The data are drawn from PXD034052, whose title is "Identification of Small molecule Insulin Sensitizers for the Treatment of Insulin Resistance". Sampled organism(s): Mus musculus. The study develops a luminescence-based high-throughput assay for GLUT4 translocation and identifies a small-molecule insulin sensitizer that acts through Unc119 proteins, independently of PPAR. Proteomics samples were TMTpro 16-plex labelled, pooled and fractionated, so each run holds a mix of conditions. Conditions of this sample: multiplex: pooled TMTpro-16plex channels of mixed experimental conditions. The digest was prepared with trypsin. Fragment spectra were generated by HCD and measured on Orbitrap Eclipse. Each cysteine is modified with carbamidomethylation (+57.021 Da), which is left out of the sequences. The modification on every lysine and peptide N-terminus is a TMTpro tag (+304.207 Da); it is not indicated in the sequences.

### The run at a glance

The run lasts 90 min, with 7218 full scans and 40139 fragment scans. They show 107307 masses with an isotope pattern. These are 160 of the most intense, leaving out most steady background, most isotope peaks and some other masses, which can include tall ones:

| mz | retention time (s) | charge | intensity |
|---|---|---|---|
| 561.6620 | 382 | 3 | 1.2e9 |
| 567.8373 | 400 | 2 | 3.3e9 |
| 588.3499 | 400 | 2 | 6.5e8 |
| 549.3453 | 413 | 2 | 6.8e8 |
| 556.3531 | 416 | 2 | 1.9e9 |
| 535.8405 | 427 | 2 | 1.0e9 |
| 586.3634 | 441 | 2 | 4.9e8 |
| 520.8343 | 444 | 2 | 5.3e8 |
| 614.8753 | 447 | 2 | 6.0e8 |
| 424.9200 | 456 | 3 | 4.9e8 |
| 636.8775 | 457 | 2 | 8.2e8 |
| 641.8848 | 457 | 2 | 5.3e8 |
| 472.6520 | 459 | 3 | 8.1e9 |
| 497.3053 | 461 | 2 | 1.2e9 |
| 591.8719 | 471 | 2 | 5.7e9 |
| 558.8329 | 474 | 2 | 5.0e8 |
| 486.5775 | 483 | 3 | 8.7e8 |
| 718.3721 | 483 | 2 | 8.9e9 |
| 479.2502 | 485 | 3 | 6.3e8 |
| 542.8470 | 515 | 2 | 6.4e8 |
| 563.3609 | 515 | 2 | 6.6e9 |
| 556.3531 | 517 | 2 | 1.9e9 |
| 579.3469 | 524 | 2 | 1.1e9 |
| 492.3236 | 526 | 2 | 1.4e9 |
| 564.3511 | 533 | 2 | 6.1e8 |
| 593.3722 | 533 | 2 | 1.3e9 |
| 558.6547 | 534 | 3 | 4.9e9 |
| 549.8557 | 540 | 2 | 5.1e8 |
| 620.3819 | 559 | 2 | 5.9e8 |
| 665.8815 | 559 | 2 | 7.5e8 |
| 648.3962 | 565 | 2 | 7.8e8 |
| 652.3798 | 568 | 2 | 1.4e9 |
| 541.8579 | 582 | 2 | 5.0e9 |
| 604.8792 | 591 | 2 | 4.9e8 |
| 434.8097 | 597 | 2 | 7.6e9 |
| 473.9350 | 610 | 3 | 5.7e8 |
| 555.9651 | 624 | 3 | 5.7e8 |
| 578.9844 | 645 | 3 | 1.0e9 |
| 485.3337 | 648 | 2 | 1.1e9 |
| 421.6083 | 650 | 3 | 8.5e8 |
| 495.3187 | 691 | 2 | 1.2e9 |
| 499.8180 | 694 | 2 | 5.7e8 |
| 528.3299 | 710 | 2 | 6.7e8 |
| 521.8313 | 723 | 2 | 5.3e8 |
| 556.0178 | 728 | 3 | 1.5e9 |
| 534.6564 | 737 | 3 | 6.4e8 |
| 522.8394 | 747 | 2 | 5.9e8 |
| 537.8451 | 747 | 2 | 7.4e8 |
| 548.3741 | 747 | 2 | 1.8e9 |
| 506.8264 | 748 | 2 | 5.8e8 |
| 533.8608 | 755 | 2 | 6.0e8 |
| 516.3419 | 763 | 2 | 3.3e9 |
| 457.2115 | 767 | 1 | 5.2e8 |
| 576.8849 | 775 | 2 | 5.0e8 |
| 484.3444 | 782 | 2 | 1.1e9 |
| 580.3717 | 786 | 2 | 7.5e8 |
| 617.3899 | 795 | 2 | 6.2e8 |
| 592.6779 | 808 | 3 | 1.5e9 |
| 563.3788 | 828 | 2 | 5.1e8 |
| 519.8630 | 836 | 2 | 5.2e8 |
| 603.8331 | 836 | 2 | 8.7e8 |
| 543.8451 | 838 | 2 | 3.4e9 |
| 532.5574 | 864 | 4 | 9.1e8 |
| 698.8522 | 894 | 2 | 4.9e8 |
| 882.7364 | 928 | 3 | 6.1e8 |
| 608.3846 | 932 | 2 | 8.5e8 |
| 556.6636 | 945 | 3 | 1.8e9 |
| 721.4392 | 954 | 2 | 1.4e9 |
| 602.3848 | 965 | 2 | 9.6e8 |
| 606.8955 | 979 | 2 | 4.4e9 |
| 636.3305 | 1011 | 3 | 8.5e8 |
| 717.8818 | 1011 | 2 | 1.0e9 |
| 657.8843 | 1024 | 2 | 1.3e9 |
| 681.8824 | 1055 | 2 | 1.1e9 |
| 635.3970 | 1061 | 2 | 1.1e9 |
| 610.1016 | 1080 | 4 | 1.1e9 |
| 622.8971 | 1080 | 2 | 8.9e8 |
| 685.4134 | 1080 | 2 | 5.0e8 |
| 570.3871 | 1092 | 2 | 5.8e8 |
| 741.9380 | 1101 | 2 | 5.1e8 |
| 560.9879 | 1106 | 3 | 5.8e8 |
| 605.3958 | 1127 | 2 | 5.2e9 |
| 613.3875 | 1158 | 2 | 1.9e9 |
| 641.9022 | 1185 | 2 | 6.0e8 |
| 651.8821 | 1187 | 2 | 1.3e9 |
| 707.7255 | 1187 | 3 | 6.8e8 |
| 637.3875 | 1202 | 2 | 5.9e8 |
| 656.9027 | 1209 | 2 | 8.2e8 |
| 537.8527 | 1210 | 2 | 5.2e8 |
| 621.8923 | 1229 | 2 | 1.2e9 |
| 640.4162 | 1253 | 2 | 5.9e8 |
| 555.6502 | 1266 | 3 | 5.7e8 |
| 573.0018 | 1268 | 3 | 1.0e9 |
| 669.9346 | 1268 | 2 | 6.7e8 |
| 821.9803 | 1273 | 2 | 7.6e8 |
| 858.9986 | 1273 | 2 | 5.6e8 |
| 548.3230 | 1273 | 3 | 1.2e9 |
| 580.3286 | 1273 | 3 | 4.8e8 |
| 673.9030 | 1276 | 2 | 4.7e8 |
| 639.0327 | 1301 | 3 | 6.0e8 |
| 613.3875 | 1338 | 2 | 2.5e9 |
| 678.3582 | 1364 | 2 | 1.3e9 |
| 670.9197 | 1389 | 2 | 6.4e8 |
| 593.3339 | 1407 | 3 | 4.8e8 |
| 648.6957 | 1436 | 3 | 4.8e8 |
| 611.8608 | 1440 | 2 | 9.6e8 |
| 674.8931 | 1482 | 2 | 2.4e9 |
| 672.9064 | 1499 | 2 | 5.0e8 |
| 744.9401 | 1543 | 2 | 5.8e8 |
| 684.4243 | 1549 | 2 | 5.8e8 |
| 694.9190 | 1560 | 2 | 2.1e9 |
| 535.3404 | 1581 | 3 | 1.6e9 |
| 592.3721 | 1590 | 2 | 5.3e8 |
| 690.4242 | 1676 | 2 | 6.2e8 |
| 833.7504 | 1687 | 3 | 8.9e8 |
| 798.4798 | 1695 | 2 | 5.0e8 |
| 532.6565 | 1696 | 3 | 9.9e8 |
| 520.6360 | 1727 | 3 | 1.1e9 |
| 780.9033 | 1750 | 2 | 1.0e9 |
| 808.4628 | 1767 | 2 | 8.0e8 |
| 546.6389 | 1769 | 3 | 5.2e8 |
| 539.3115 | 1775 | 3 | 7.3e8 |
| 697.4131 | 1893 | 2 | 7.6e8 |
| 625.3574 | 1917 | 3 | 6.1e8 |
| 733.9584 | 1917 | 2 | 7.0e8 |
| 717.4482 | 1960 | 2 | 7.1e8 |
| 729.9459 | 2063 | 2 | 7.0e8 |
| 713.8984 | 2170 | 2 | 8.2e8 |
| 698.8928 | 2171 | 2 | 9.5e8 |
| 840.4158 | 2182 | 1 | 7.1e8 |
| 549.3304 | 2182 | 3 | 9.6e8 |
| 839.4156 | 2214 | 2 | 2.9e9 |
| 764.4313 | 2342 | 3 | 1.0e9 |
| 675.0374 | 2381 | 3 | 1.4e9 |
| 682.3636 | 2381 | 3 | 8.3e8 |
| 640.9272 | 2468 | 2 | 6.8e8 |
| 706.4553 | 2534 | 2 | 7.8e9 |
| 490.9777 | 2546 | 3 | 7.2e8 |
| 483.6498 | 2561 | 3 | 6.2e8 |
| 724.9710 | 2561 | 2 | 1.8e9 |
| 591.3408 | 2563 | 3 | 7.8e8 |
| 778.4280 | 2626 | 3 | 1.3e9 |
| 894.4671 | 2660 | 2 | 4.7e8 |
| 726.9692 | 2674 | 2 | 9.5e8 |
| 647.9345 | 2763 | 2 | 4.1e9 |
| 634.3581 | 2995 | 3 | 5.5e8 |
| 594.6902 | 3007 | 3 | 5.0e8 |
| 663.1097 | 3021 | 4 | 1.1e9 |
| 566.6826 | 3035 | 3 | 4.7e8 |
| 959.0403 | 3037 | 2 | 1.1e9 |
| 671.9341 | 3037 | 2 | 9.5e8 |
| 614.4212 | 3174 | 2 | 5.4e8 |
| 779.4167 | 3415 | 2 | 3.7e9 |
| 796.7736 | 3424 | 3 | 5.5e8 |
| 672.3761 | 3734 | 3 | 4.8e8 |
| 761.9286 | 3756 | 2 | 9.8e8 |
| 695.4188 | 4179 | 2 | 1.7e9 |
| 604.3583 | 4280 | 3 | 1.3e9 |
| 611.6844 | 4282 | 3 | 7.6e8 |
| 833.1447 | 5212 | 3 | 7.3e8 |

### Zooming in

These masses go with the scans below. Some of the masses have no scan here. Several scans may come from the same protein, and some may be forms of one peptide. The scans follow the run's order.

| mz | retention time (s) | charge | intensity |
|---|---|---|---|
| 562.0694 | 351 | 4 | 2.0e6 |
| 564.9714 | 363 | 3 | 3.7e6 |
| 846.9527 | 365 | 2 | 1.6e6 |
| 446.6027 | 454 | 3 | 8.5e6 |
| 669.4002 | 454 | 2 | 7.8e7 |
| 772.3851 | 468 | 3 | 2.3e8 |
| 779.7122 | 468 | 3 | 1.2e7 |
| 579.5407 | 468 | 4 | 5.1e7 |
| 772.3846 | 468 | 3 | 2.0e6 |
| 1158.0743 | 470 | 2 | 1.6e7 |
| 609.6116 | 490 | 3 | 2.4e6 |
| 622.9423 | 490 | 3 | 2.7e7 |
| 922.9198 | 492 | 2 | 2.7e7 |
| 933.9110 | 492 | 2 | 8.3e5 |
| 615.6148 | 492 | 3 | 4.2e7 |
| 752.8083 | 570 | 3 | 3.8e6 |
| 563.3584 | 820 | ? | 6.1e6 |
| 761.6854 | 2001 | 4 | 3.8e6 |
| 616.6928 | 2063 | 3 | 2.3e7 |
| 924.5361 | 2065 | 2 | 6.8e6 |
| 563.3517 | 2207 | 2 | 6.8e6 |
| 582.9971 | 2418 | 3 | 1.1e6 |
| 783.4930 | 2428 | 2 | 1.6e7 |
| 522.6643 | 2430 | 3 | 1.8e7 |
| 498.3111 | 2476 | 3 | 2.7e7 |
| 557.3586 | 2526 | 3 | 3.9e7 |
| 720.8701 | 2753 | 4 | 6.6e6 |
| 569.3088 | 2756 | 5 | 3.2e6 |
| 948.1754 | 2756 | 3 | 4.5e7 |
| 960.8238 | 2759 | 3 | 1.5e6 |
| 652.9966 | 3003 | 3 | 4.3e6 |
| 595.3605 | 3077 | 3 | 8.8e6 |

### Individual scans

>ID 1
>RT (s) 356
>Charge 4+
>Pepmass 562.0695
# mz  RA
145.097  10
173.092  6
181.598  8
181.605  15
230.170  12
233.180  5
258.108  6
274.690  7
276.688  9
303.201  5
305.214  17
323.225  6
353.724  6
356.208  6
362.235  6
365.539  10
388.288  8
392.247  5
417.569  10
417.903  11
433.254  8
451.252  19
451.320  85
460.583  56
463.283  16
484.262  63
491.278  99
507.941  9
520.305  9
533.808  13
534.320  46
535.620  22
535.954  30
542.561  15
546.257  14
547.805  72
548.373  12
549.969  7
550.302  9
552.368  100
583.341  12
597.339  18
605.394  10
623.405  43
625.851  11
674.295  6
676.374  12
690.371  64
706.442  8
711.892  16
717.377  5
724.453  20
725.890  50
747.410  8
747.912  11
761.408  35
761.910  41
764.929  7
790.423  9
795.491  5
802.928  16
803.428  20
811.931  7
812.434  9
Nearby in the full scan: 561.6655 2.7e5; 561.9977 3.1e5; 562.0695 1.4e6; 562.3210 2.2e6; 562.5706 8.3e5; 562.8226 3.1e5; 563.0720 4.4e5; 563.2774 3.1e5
Annotation: 451.320 y1, 552.368 y2, 276.688 y2++, 623.405 y3, 724.453 y4, 795.491 y5, 392.247 b1, 520.305 b2, 547.805 b7++, 365.539 b7+++, 597.339 b8++, 625.851 b9++, 417.569 b9+++, 690.371 b10++, 460.583 b10+++, 725.890 b11++, 484.262 b11+++, 761.408 b12++, 507.941 b12+++, 811.931 b13++, 605.394 y3-H2O, 303.201 y3-H2O++, 706.442 y4-H2O, 353.724 y4-H2O++, 717.377 b11-NH3++, 802.928 b13-H2O++, 145.097 int. AT-CO, 173.092 int. AT, 258.108 int. GEA, 305.214 whole tag, 417.903 b9+++ isotope, 761.910 b12++ isotope, 803.428 b13-H2O++ isotope, 812.434 b13++ isotope
Rank 1: SQPSRPHVGEAATATK
How sure: 99%
Alternative assignments: nothing close
Protein: Calpastatin (Cast, P51125)

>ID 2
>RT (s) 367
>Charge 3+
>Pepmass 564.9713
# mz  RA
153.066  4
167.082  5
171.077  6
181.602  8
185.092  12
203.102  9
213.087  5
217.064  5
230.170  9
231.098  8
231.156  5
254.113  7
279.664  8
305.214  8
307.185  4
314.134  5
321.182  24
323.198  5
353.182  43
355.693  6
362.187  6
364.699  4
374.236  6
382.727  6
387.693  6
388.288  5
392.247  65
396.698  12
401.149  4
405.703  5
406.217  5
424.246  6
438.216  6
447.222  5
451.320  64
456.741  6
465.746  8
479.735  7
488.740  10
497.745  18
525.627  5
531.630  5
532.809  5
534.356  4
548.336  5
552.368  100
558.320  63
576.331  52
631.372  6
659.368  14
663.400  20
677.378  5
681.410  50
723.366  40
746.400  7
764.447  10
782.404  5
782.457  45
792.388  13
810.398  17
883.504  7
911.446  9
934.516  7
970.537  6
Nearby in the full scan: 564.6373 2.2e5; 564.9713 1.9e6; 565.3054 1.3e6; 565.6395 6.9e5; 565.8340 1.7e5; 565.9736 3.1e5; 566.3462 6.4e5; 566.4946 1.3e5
Annotation: 451.320 y1, 552.368 y2, 681.410 y3, 782.457 y4, 883.504 y5, 970.537 y6, 392.247 b1, 576.331 b3, 723.366 b4, 810.398 b5, 911.446 b6, 534.356 y2-H2O, 663.400 y3-H2O, 764.447 y4-H2O, 382.727 y4-H2O++, 558.320 b3-H2O, 659.368 b4-CH4SO, 746.400 b5-CH4SO, 792.388 b5-H2O, 548.336 a3, 782.404 a5, 167.082 int. PS-H2O, 185.092 int. PS, 203.102 int. TT, 213.087 int. TE-H2O, 231.098 int. TE, 305.214 whole tag
Rank 1: SPSM[Oxidation]STTETK
How sure: 99%
Alternative assignments: nothing close
Protein: Calpastatin (Cast, P51125)

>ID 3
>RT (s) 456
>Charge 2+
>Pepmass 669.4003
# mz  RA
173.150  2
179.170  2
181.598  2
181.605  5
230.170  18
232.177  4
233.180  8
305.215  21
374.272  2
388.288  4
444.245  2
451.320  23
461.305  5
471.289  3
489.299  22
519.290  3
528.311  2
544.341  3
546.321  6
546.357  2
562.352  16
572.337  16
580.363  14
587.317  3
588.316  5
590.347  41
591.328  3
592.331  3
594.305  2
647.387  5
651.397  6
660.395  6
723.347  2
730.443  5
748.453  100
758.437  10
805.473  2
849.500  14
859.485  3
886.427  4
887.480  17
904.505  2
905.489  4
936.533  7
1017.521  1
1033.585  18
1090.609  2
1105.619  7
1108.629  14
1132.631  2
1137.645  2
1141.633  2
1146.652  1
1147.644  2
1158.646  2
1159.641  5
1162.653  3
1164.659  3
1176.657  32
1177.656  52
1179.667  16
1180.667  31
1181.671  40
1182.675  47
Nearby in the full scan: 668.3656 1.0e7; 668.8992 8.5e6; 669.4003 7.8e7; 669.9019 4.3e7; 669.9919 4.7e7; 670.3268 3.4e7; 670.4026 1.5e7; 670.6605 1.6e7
Annotation: 451.320 y1, 580.363 y2, 651.397 y3, 748.453 y4, 849.500 y5, 936.533 y6, 489.299 b2, 590.347 b3, 758.437 b5, 887.480 b6, 730.443 y4-H2O, 471.289 b2-H2O, 572.337 b3-H2O, 374.272 a1, 461.305 a2, 562.352 a3, 859.485 a6, 660.395 precursor-H2O++, 305.215 whole tag
Rank 1: PSTPAEK
How sure: 99%
Alternative assignments: nothing close
Protein: Calpastatin (Cast, P51125)

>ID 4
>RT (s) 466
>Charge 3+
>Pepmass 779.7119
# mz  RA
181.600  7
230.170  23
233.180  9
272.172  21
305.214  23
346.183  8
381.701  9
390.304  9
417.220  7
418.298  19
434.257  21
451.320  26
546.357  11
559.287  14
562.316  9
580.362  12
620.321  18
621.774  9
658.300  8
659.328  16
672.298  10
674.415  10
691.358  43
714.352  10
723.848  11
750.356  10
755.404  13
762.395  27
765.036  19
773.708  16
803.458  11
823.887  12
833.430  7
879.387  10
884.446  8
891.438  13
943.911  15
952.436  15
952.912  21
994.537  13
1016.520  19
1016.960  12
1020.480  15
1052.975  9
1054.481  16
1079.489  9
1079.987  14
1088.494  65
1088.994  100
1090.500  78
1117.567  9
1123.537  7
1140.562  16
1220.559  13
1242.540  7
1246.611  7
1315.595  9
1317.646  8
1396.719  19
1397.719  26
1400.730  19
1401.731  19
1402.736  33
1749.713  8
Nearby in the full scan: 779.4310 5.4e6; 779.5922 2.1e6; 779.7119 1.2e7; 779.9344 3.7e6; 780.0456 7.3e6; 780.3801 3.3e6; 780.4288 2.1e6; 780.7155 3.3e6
Annotation: none
Rank 1: none found

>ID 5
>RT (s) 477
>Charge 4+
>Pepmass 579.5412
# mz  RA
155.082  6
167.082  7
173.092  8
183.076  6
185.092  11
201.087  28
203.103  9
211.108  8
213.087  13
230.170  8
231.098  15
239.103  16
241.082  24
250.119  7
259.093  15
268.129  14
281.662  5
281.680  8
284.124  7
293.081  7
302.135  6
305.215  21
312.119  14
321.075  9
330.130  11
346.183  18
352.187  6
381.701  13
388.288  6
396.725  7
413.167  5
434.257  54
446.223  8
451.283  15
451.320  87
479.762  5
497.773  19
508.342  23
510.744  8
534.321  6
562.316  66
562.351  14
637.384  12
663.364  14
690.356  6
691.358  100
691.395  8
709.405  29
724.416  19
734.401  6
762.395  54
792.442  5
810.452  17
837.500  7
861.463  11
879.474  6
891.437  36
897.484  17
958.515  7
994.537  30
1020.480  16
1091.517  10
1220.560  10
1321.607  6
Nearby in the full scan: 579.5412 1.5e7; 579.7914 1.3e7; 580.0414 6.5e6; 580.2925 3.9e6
Annotation: 451.320 y1, 709.405 y3, 810.452 y4, 897.484 y5, 994.537 y6, 497.773 y6++, 434.257 b1, 562.316 b2, 691.358 b3, 762.395 b4, 891.437 b5, 1020.480 b6, 1091.517 b7, 1220.560 b8, 1321.607 b9, 562.351 y2-H2O, 281.680 y2-H2O++, 691.395 y3-H2O, 792.442 y4-H2O, 396.725 y4-H2O++, 879.474 y5-H2O, 534.321 a2, 663.364 a3, 734.401 a4, 167.082 int. PS-H2O, 173.092 int. EA-CO, 183.076 int. EA-H2O, 185.092 int. PS, 201.087 int. EA, 203.103 int. ET-CO, 213.087 int. ET-H2O, 231.098 int. ET, 241.082 int. EE-H2O, 259.093 int. EE, 284.124 int. AET-H2O, 302.135 int. AET, 312.119 int. EAE-H2O, 330.130 int. EAE, 305.215 whole tag
Rank 1: EQEAEEAETPSTEEK
How sure: 99%
Alternative assignments: nothing close
Protein: m7GpppX diphosphatase (Dcps, Q9DAR7)

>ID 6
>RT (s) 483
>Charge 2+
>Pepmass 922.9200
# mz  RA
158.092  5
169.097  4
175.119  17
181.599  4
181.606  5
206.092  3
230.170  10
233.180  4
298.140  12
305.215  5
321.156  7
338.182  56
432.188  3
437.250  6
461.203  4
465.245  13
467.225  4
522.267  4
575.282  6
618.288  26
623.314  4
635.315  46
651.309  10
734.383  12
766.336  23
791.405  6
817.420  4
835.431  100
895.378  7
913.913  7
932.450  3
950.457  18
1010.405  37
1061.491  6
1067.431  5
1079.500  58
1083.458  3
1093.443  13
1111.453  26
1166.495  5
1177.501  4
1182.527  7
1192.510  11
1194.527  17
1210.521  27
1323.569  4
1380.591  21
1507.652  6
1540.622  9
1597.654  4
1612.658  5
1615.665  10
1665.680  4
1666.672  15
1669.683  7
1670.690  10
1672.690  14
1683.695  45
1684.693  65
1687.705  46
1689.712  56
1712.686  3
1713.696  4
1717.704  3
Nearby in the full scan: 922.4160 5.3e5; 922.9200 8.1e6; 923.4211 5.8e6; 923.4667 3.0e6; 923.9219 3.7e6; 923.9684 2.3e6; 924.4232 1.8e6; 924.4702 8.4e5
Annotation: 175.119 y1, 338.182 y2, 467.225 y3, 635.315 y5, 734.383 y6, 835.431 y7, 950.457 y8, 1079.500 y9, 1194.527 y10, 1323.569 y11, 1380.591 y12, 465.245 b1, 522.267 b2, 651.309 b3, 766.336 b4, 895.378 b5, 1010.405 b6, 1111.453 b7, 1210.521 b8, 1507.652 b11, 158.092 y1-NH3, 321.156 y2-NH3, 618.288 y5-NH3, 817.420 y7-H2O, 932.450 y8-H2O, 1061.491 y9-H2O, 1177.501 y10-NH3, 1093.443 b7-H2O, 1192.510 b8-H2O, 437.250 a1, 623.314 a3, 1083.458 a7, 1182.527 a8, 913.913 precursor-H2O++, 169.097 int. PA, 298.140 int. PAE, 461.203 int. PAEY, 305.215 whole tag
Rank 1: CGEDEDTVPAEYR
How sure: 99%
Alternative assignments: nothing close
Protein: Calpastatin (Cast, P51125)

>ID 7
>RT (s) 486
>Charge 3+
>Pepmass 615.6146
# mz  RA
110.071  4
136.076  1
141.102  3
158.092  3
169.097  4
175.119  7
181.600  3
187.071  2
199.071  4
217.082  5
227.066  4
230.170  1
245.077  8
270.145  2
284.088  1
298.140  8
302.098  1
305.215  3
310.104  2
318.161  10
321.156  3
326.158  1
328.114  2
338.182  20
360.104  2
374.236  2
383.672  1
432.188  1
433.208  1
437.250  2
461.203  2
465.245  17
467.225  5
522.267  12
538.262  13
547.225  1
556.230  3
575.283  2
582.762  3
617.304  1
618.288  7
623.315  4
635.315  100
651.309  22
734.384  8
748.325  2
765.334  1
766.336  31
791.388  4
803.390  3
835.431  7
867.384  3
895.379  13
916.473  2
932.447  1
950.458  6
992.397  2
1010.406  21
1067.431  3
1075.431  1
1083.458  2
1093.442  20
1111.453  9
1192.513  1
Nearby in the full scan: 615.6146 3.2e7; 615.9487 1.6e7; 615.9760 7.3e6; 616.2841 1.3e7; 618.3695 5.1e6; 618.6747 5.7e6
The same neutral mass as scan 6, in a different charge state and at about the same time. The peaks in common include that scan's b7, y1, y2, y3, y5, y6, y7 and y8.
Annotation: 175.119 y1, 338.182 y2, 467.225 y3, 538.262 y4, 635.315 y5, 318.161 y5++, 734.384 y6, 835.431 y7, 950.458 y8, 465.245 b1, 522.267 b2, 651.309 b3, 766.336 b4, 895.379 b5, 1010.406 b6, 1111.453 b7, 158.092 y1-NH3, 321.156 y2-NH3, 617.304 y5-H2O, 618.288 y5-NH3, 932.447 y8-H2O, 748.325 b4-H2O, 992.397 b6-H2O, 1093.442 b7-H2O, 1192.513 b8-H2O, 437.250 a1, 623.315 a3, 867.384 a5, 1083.458 a7, 141.102 int. PA-CO, 169.097 int. PA, 187.071 int. GE, 199.071 int. DT-H2O, 217.082 int. DT, 227.066 int. ED-H2O, 245.077 int. ED, 284.088 int. GED-H2O, 298.140 int. PAE, 302.098 int. GED, 360.104 int. DED, 461.203 int. PAEY, 136.076 immonium Y, 305.215 whole tag
Rank 1: CGEDEDTVPAEYR
How sure: 99%
Alternative assignments: nothing close
Protein: Calpastatin (Cast, P51125)

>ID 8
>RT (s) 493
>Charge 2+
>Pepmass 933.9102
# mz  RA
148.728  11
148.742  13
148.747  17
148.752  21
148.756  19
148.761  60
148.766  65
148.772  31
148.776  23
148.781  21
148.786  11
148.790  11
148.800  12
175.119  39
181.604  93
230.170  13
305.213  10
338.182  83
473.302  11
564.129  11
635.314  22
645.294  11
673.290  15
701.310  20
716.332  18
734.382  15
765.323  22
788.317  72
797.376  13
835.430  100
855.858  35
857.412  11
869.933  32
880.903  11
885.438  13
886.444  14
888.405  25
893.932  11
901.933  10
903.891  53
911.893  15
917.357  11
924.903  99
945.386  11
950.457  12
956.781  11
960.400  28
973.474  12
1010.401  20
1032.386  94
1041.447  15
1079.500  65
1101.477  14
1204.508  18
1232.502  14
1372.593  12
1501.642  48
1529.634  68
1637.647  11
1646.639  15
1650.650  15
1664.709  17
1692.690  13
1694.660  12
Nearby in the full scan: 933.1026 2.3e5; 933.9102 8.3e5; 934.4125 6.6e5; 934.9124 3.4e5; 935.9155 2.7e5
Against scan 6, this peptide measures about 21.98 Da heavier. The peaks in common include that scan's y1, y2, y5, y6, y7, y8 and y9. Moved by the same mass: scan 6's b3 to 673.290, b4 to 788.317, b5 to 917.357, b6 to 1032.386, b8 to 1232.502.
Annotation: 175.119 y1, 338.182 y2, 635.314 y5, 734.382 y6, 835.430 y7, 950.457 y8, 1079.500 y9, 673.290 b3, 788.317 b4, 917.357 b5, 1032.386 b6, 1232.502 b8, 1529.634 b11, 1692.690 b12, 645.294 a3, 1204.508 a8, 1501.642 a11, 1664.709 a12, 924.903 precursor-H2O++, 305.213 whole tag
Rank 1: CGEDEDTVPAEYR with a sodium ion in place of a proton (+21.982 Da) (unlocalised)
How sure: 90%
Alternative assignments: nothing close
Protein: Calpastatin (Cast, P51125)

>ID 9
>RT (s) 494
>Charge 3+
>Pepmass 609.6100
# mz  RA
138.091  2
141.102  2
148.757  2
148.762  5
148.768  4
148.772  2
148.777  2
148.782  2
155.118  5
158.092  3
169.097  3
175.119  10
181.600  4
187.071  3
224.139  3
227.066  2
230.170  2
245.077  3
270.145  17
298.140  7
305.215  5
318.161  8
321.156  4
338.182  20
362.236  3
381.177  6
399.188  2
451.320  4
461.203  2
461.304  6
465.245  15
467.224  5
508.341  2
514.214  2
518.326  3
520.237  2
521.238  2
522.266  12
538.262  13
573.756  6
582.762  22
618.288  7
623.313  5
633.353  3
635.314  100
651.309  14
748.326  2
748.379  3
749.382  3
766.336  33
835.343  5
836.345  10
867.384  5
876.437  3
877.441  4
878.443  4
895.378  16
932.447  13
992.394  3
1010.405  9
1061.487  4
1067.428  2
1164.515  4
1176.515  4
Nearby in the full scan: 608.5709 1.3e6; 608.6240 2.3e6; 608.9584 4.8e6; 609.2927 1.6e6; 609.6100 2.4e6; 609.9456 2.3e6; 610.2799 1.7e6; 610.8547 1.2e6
Compared with scan 7, this peptide measures about 18.01 Da lighter. The peaks in common include that scan's b5, b6, y1, y2, y3, y4, y5 and y5++. Moved by the same mass: that scan's y8 to 932.447.
Annotation: 175.119 y1, 338.182 y2, 467.224 y3, 538.262 y4, 635.314 y5, 318.161 y5++, 932.447 y8, 1061.487 y9, 1176.515 y10, 465.245 b1, 522.266 b2, 651.309 b3, 766.336 b4, 895.378 b5, 1010.405 b6, 158.092 y1-NH3, 321.156 y2-NH3, 521.238 y4-NH3, 618.288 y5-NH3, 748.326 b4-H2O, 992.394 b6-H2O, 623.313 a3, 867.384 a5, 141.102 int. PA-CO, 169.097 int. PA, 187.071 int. GE, 227.066 int. ED-H2O, 245.077 int. ED, 298.140 int. DT[Dehydrated]V, 461.203 int. PAEY, 305.215 whole tag
Rank 1: CGEDEDT[Dehydrated]VPAEYR
How sure: 85%
Alternative assignments: CGEDED[Dehydrated]TVPAEYR, 5%
These differ only in where the modification sits.
Protein: Calpastatin (Cast, P51125)

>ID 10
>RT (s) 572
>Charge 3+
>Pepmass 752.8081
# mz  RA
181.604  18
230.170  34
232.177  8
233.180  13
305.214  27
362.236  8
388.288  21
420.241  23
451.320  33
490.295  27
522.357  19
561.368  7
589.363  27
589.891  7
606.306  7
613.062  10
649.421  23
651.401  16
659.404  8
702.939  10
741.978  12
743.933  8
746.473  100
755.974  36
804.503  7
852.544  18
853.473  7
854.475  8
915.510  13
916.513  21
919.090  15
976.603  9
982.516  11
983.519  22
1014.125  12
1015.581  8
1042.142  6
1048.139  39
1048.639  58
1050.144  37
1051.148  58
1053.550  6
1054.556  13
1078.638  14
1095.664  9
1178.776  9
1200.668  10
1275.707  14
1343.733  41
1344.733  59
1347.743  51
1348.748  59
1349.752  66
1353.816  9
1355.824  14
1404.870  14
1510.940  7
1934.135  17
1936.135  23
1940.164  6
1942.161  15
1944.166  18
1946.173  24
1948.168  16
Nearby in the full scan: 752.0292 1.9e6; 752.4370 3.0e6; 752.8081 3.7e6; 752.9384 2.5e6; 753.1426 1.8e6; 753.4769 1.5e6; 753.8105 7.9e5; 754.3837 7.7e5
Annotation: 451.320 y1, 649.421 y3, 746.473 y4, 1178.776 y5, 589.891 y5++, 1404.870 y7, 702.939 y7++, 919.090 y8++, 613.062 y8+++, 420.241 b1, 852.544 b2, 1078.638 b4, 1510.940 b5, 755.974 b5++, 804.503 b6++, 659.404 int. KPE, 305.214 whole tag
Rank 1: DKPEKPPTK
How sure: 99%
Alternative assignments: nothing close
Protein: Calpastatin (Cast, P51125)

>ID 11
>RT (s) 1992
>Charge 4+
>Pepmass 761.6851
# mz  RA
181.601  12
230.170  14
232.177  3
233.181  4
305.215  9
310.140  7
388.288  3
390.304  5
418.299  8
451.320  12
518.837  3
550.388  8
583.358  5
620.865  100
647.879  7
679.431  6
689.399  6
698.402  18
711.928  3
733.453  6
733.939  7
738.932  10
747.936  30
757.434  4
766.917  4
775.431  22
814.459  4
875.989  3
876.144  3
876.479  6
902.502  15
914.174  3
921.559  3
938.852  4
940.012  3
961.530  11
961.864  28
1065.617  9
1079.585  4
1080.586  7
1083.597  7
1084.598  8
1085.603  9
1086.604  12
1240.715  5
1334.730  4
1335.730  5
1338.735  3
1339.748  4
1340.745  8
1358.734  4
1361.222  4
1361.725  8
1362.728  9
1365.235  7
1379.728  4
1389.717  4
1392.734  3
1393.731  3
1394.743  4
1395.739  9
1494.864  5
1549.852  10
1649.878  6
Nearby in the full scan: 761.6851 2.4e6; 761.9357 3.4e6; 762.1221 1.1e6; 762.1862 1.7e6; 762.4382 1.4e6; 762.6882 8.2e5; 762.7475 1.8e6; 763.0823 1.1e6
Annotation: 451.320 y1, 550.388 y2, 679.431 y3, 921.559 y5, 1240.715 y7, 620.865 y7++, 1549.852 y10, 775.431 y10++, 940.012 y13++, 876.144 y17+++, 418.299 b1, 518.837 b4++, 583.358 b5++, 647.879 b6++, 698.402 b7++, 1494.864 b8, 747.936 b8++, 902.502 b11++, 766.917 y10-NH3++, 689.399 b7-H2O++, 738.932 b8-H2O++, 390.304 a1, 757.434 precursor-NH3++++, 310.140 int. PPD, 305.215 whole tag, 876.479 y17+++ isotope
Rank 1: LGEKEETVPPDYRLEEVK
How sure: 99%
Alternative assignments: nothing close
Protein: Calpastatin (Cast, P51125)

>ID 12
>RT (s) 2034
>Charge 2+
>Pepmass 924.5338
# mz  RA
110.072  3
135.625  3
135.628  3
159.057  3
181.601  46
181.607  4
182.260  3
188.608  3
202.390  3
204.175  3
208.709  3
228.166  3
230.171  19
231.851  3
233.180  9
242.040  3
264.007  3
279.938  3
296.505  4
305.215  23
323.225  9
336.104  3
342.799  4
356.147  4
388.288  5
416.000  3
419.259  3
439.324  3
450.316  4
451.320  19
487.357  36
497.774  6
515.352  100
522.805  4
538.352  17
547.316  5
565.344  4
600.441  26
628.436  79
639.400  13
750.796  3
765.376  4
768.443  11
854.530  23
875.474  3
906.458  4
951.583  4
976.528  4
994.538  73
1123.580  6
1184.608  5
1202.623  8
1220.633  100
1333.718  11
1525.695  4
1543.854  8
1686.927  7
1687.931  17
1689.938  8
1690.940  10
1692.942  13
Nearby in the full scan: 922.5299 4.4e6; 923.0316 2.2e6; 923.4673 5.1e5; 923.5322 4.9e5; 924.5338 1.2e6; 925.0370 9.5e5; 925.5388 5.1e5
Annotation: 451.320 y1, 538.352 y2, 639.400 y3, 768.443 y4, 994.538 y6, 497.774 y6++, 1123.580 y7, 1220.633 y8, 1333.718 y9, 515.352 b2, 628.436 b3, 854.530 b5, 951.583 b6, 976.528 y6-H2O, 1202.623 y8-H2O, 487.357 a2, 600.441 a3, 356.147 int. EPE, 305.215 whole tag
Rank 1: PLLPEPEETSK
How sure: 99%
Alternative assignments: nothing close
Protein: Calpastatin (Cast, P51125)

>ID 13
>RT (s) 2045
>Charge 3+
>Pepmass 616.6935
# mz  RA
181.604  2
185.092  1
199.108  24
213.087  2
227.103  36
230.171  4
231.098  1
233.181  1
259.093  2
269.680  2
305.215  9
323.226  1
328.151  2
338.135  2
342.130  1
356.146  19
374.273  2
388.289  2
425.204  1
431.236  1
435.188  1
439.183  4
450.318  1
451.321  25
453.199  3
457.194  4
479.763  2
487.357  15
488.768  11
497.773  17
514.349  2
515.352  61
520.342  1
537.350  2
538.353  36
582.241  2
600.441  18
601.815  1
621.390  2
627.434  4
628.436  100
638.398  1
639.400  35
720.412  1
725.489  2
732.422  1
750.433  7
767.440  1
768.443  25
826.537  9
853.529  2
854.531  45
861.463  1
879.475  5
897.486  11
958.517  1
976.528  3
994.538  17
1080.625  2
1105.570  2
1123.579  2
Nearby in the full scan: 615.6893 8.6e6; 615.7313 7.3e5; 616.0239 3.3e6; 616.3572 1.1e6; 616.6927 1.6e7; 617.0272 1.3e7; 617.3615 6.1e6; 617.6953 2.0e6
The same neutral mass as scan 12, in a different charge state and at about the same time. The peaks in common include that scan's b5, y1, y2, y3, y4, y6, y6++ and y7.
Annotation: 451.321 y1, 538.353 y2, 269.680 y2++, 639.400 y3, 768.443 y4, 897.486 y5, 994.538 y6, 497.773 y6++, 1123.579 y7, 515.352 b2, 628.436 b3, 725.489 b4, 854.531 b5, 1080.625 b7, 520.342 y2-H2O, 621.390 y3-H2O, 750.433 y4-H2O, 879.475 y5-H2O, 976.528 y6-H2O, 488.768 y6-H2O++, 1105.570 y7-H2O, 601.815 y8-H2O++, 374.273 a1, 487.357 a2, 600.441 a3, 826.537 a5, 199.108 int. PE-CO, 213.087 int. ET-H2O, 227.103 int. PE, 231.098 int. ET, 259.093 int. EE, 338.135 int. EPE-H2O, 356.146 int. EPE, 453.199 int. PEPE, 457.194 int. PEET, 582.241 int. PEPEE, 305.215 whole tag
Rank 1: PLLPEPEETSK
How sure: 99%
Alternative assignments: nothing close
Protein: Calpastatin (Cast, P51125)

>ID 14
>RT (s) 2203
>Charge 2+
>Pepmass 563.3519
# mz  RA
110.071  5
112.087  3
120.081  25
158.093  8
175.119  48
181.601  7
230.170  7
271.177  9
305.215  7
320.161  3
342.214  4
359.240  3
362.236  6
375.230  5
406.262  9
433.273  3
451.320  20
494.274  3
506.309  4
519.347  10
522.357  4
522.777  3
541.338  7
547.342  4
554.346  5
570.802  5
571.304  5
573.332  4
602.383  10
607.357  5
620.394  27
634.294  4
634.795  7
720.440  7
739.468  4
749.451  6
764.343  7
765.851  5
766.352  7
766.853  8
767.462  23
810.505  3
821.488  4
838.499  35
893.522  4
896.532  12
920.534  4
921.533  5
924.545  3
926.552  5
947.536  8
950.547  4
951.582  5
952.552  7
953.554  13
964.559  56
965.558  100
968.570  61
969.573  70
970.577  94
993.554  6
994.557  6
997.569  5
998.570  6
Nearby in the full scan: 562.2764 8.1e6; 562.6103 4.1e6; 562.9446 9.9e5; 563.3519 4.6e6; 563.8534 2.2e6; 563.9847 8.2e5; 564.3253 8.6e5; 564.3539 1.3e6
Annotation: 175.119 y1, 359.240 y3, 506.309 y4, 607.357 y5, 720.440 y6, 406.262 b1, 519.347 b2, 620.394 b3, 767.462 b4, 838.499 b5, 951.582 b6, 158.093 y1-NH3, 271.177 y2-NH3, 342.214 y3-NH3, 602.383 b3-H2O, 749.451 b4-H2O, 739.468 a4, 810.505 a5, 554.346 precursor-H2O++, 320.161 int. TFA, 112.087 immonium R-NH3, 120.081 immonium F, 305.215 whole tag
Rank 1: TLTFALR
How sure: 99%
Alternative assignments: nothing close
Protein: m7GpppX diphosphatase (Dcps, Q9DAR7)

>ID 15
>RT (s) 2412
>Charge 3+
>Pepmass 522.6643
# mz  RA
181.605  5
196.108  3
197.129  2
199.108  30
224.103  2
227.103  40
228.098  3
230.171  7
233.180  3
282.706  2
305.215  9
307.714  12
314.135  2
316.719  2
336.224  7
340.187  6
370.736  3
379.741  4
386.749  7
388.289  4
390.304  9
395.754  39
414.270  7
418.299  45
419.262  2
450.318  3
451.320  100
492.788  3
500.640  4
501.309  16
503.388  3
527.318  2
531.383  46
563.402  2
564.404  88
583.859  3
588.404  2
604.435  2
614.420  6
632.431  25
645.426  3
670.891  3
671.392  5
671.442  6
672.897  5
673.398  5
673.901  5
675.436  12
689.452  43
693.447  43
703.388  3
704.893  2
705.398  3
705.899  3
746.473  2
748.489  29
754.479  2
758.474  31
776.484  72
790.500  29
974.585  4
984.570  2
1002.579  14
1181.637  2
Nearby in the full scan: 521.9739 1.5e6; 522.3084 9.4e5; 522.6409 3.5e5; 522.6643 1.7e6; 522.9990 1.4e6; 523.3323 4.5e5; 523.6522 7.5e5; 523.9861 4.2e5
Annotation: 451.320 y1, 564.404 y2, 282.706 y2++, 693.447 y3, 790.500 y4, 395.754 y4++, 418.299 b1, 531.383 b2, 632.431 b3, 689.452 b4, 776.484 b5, 1002.579 b7, 675.436 y3-H2O, 386.749 y4-H2O++, 614.420 b3-H2O, 671.442 b4-H2O, 758.474 b5-H2O, 984.570 b7-H2O, 390.304 a1, 503.388 a2, 604.435 a3, 748.489 a5, 974.585 a7, 199.108 int. PE-CO, 227.103 int. PE, 314.135 int. SPE, 340.187 int. PEL, 305.215 whole tag
Rank 1: LLTGSPELK
How sure: 99%
Alternative assignments: nothing close
Protein: m7GpppX diphosphatase (Dcps, Q9DAR7)

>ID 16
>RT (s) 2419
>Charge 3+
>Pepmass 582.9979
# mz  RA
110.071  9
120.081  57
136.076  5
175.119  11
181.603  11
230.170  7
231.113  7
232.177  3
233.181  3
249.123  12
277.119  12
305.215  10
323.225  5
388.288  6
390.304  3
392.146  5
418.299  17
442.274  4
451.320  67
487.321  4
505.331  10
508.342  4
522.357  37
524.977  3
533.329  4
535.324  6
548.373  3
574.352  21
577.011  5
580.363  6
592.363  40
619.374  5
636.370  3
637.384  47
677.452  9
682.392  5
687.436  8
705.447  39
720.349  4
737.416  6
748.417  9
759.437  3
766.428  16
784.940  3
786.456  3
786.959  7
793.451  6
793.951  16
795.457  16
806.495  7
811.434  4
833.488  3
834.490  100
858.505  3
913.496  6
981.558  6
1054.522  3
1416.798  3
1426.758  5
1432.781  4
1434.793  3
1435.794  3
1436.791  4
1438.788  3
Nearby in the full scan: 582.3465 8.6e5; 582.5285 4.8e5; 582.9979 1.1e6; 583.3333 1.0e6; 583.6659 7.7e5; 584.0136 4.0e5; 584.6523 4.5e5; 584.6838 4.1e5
Annotation: 451.320 y1, 522.357 y2, 637.384 y3, 766.428 y4, 913.496 y5, 418.299 b1, 505.331 b2, 592.363 b3, 705.447 b4, 834.490 b5, 981.558 b6, 619.374 y3-H2O, 748.417 y4-H2O, 487.321 b2-H2O, 574.352 b3-H2O, 687.436 b4-H2O, 390.304 a1, 677.452 a4, 806.495 a5, 249.123 int. EF-CO, 277.119 int. EF, 392.146 int. FED, 120.081 immonium F, 305.215 whole tag
Rank 1: ISSLEFEDAK
How sure: 99%
Alternative assignments: nothing close
Protein: Calpastatin (Cast, P51125)

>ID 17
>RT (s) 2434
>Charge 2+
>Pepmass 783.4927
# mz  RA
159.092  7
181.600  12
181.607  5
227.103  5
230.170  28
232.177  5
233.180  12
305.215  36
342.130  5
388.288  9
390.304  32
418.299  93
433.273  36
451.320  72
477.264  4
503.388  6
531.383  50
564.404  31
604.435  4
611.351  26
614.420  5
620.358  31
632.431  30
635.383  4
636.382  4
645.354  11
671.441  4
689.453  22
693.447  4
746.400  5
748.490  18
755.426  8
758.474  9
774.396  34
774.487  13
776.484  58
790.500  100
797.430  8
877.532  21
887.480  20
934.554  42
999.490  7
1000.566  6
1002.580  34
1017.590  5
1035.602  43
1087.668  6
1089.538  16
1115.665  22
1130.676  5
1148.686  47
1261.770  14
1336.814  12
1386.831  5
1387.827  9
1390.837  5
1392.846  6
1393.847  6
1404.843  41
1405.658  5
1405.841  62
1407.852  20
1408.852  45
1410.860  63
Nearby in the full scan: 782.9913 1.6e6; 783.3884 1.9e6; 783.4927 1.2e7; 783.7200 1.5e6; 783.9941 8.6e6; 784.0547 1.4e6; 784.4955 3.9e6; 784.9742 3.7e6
Same neutral mass as scan 15, at another charge and at about the same time. Recurring here: scan 15's b3, b4, b5, b7, y1, y2, y3 and y4.
Annotation: 451.320 y1, 564.404 y2, 693.447 y3, 790.500 y4, 877.532 y5, 934.554 y6, 1035.602 y7, 1148.686 y8, 418.299 b1, 531.383 b2, 632.431 b3, 689.453 b4, 776.484 b5, 1002.580 b7, 1115.665 b8, 1017.590 y7-H2O, 1130.676 y8-H2O, 614.420 b3-H2O, 671.441 b4-H2O, 758.474 b5-H2O, 390.304 a1, 503.388 a2, 604.435 a3, 748.490 a5, 1087.668 a8, 774.487 precursor-H2O++, 227.103 int. PE, 305.215 whole tag
Rank 1: LLTGSPELK
How sure: 99%
Alternative assignments: nothing close
Protein: m7GpppX diphosphatase (Dcps, Q9DAR7)

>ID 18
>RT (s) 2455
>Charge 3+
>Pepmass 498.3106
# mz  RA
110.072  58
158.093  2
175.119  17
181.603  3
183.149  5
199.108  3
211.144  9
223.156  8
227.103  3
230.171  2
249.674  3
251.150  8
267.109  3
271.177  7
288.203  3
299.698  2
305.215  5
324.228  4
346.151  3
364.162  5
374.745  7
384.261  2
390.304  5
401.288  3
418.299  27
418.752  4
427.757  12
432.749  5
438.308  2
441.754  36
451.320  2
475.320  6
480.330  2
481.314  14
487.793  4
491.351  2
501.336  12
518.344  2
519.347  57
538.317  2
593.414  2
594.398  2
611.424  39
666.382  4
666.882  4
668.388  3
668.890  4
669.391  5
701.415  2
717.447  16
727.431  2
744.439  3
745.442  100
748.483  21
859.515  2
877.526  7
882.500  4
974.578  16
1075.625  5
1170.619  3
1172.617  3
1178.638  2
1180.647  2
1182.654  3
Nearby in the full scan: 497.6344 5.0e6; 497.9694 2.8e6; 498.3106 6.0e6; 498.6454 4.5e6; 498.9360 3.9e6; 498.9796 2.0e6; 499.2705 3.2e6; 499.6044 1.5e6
Annotation: 175.119 y1, 288.203 y2, 401.288 y3, 249.674 y4++, 611.424 y5, 748.483 y6, 374.745 y6++, 877.526 y7, 974.578 y8, 487.793 y8++, 1075.625 y9, 538.317 y9++, 418.299 b1, 519.347 b2, 745.442 b4, 882.500 b5, 441.754 b5++, 158.093 y1-NH3, 271.177 y2-NH3, 384.261 y3-NH3, 480.330 y4-H2O, 481.314 y4-NH3, 594.398 y5-NH3, 859.515 y7-H2O, 501.336 b2-H2O, 727.431 b4-H2O, 432.749 b5-H2O++, 390.304 a1, 491.351 a2, 717.447 a4, 183.149 int. LP-CO, 199.108 int. TP, 211.144 int. LP, 223.156 int. HL-CO, 227.103 int. PE, 251.150 int. HL, 267.109 int. EH, 324.228 int. LPL, 346.151 int. PEH-H2O, 364.162 int. PEH, 110.072 immonium H, 305.215 whole tag
Rank 1: LTPEHLPLLR
How sure: 99%
Alternative assignments: nothing close
Protein: m7GpppX diphosphatase (Dcps, Q9DAR7)

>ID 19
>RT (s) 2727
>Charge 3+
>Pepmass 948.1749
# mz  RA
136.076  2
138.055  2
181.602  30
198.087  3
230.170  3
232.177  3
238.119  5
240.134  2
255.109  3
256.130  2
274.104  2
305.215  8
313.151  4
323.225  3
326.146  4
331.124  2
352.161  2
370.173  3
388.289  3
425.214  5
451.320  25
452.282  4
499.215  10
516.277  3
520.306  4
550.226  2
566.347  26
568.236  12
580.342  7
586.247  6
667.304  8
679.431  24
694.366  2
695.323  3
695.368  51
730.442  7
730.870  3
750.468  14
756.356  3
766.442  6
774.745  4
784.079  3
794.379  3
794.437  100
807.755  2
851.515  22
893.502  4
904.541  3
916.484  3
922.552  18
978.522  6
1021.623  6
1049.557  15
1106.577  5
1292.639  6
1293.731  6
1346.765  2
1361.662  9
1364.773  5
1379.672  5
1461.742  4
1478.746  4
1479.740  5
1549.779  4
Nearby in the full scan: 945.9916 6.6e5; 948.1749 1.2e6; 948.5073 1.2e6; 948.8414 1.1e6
Annotation: 451.320 y1, 566.347 y2, 679.431 y3, 750.468 y4, 851.515 y5, 922.552 y6, 1021.623 y7, 1293.731 y11, 1364.773 y12, 452.282 b1, 580.342 b2, 695.368 b3, 794.437 b4, 978.522 b6, 1049.557 b7, 1106.577 b8, 1292.639 b10, 1379.672 b11, 1478.746 b12, 1549.779 b13, 904.541 y6-H2O, 1346.765 y12-H2O, 1361.662 b11-H2O, 766.442 a4, 238.119 int. PSA-H2O, 256.130 int. PSA, 274.104 int. GES, 313.151 int. PSAG, 331.124 int. GGES, 370.173 int. PSAGG, 499.215 int. PSAGGE, 305.215 whole tag, 1479.740 b12 isotope
Rank 1: FQDVPSAGGESVAGGGTVATALDK
How sure: 99%
Alternative assignments: nothing close
Protein: Calpastatin (Cast, P51125)

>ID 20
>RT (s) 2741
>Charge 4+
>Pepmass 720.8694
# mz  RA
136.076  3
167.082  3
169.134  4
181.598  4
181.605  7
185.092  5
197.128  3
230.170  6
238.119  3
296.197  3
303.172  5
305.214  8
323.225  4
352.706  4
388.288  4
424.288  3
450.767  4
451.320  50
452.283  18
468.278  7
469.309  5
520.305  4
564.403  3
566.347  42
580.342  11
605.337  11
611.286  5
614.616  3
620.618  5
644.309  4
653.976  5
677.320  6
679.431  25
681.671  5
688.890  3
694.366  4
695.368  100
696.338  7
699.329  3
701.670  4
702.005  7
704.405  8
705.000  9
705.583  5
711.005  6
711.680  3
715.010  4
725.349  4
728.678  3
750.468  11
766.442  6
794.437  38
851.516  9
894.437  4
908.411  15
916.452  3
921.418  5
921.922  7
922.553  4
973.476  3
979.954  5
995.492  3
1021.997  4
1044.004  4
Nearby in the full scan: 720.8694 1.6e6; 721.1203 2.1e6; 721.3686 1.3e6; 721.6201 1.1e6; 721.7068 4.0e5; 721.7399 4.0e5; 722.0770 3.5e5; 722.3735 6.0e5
Against scan 19, the neutral mass is about 37.95 Da heavier. The peaks in common include that scan's b3, b4, y1, y2, y3, y4, y5 and y6.
Annotation: 451.320 y1, 566.347 y2, 679.431 y3, 750.468 y4, 851.516 y5, 922.553 y6, 916.452 y17++, 995.492 y19++, 452.283 b1, 580.342 b2, 695.368 b3, 794.437 b4, 424.288 a1, 766.442 a4, 167.082 int. PS-H2O, 169.134 int. VP-CO, 185.092 int. PS, 197.128 int. VP, 305.214 whole tag
Rank 1: FQDVPSAGGESVAGGGTVATALDK, carrying a calcium ion in place of two protons (+37.947 Da) at an undetermined site
How sure: 90%
Alternative assignments: nothing close
Protein: Calpastatin (Cast, P51125)

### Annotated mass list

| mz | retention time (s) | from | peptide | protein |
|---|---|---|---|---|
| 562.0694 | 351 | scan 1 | SQPSRPHVGEAATATK | Cast |
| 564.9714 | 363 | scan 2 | SPSM[Oxidation]STTETK | Cast |
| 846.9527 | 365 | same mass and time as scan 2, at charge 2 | SPSM[Oxidation]STTETK | Cast |
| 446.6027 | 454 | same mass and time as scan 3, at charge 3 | PSTPAEK | Cast |
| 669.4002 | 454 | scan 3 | PSTPAEK | Cast |
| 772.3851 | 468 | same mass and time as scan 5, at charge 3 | EQEAEEAETPSTEEK | Dcps |
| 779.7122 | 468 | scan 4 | unassigned | - |
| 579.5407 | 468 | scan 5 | EQEAEEAETPSTEEK | Dcps |
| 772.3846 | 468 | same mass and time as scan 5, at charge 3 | EQEAEEAETPSTEEK | Dcps |
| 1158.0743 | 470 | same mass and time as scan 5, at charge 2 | EQEAEEAETPSTEEK | Dcps |
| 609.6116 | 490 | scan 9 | CGEDEDT[Dehydrated]VPAEYR (site uncertain) | Cast |
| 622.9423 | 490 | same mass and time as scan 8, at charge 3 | CGEDEDTVPAEYR and a sodium ion in place of a proton (+21.982 Da), position not fixed by the fragments | Cast |
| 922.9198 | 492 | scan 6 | CGEDEDTVPAEYR | Cast |
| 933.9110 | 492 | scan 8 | CGEDEDTVPAEYR + a sodium ion in place of a proton (+21.982 Da) (site open) | Cast |
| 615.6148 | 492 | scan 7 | CGEDEDTVPAEYR | Cast |
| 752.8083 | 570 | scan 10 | DKPEKPPTK | Cast |
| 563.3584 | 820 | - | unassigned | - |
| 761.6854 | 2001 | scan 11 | LGEKEETVPPDYRLEEVK | Cast |
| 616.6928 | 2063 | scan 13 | PLLPEPEETSK | Cast |
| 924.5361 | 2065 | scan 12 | PLLPEPEETSK | Cast |
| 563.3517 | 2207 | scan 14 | TLTFALR | Dcps |
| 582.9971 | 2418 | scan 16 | ISSLEFEDAK | Cast |
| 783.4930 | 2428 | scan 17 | LLTGSPELK | Dcps |
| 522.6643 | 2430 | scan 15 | LLTGSPELK | Dcps |
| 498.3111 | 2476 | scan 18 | LTPEHLPLLR | Dcps |
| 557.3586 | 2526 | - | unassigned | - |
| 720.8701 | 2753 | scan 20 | FQDVPSAGGESVAGGGTVATALDK plus a calcium ion in place of two protons (+37.947 Da), site not determined | Cast |
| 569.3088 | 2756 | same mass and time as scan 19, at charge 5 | FQDVPSAGGESVAGGGTVATALDK | Cast |
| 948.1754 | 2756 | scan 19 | FQDVPSAGGESVAGGGTVATALDK | Cast |
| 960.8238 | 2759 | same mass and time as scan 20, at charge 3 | FQDVPSAGGESVAGGGTVATALDK and a calcium ion in place of two protons (+37.947 Da), position not fixed by the fragments | Cast |
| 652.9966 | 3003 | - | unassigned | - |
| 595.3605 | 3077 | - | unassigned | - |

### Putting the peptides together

- Scans 1, 2, 3, 6, 7, 8, 9, 10, 11, 12, 13, 16, 19 and 20: 9 peptides of Calpastatin (Cast, P51125). These scans cover residues 55-70, 81-90, 181-204, 408-420, 431-441, 465-471, 548-565, 603-612 and 706-714 of its 788 residues.
- Scans 5, 14, 15, 17 and 18: 4 peptides of m7GpppX diphosphatase (Dcps, Q9DAR7). These scans cover residues 13-27, 96-104, 232-241 and 315-321 of its 338 residues.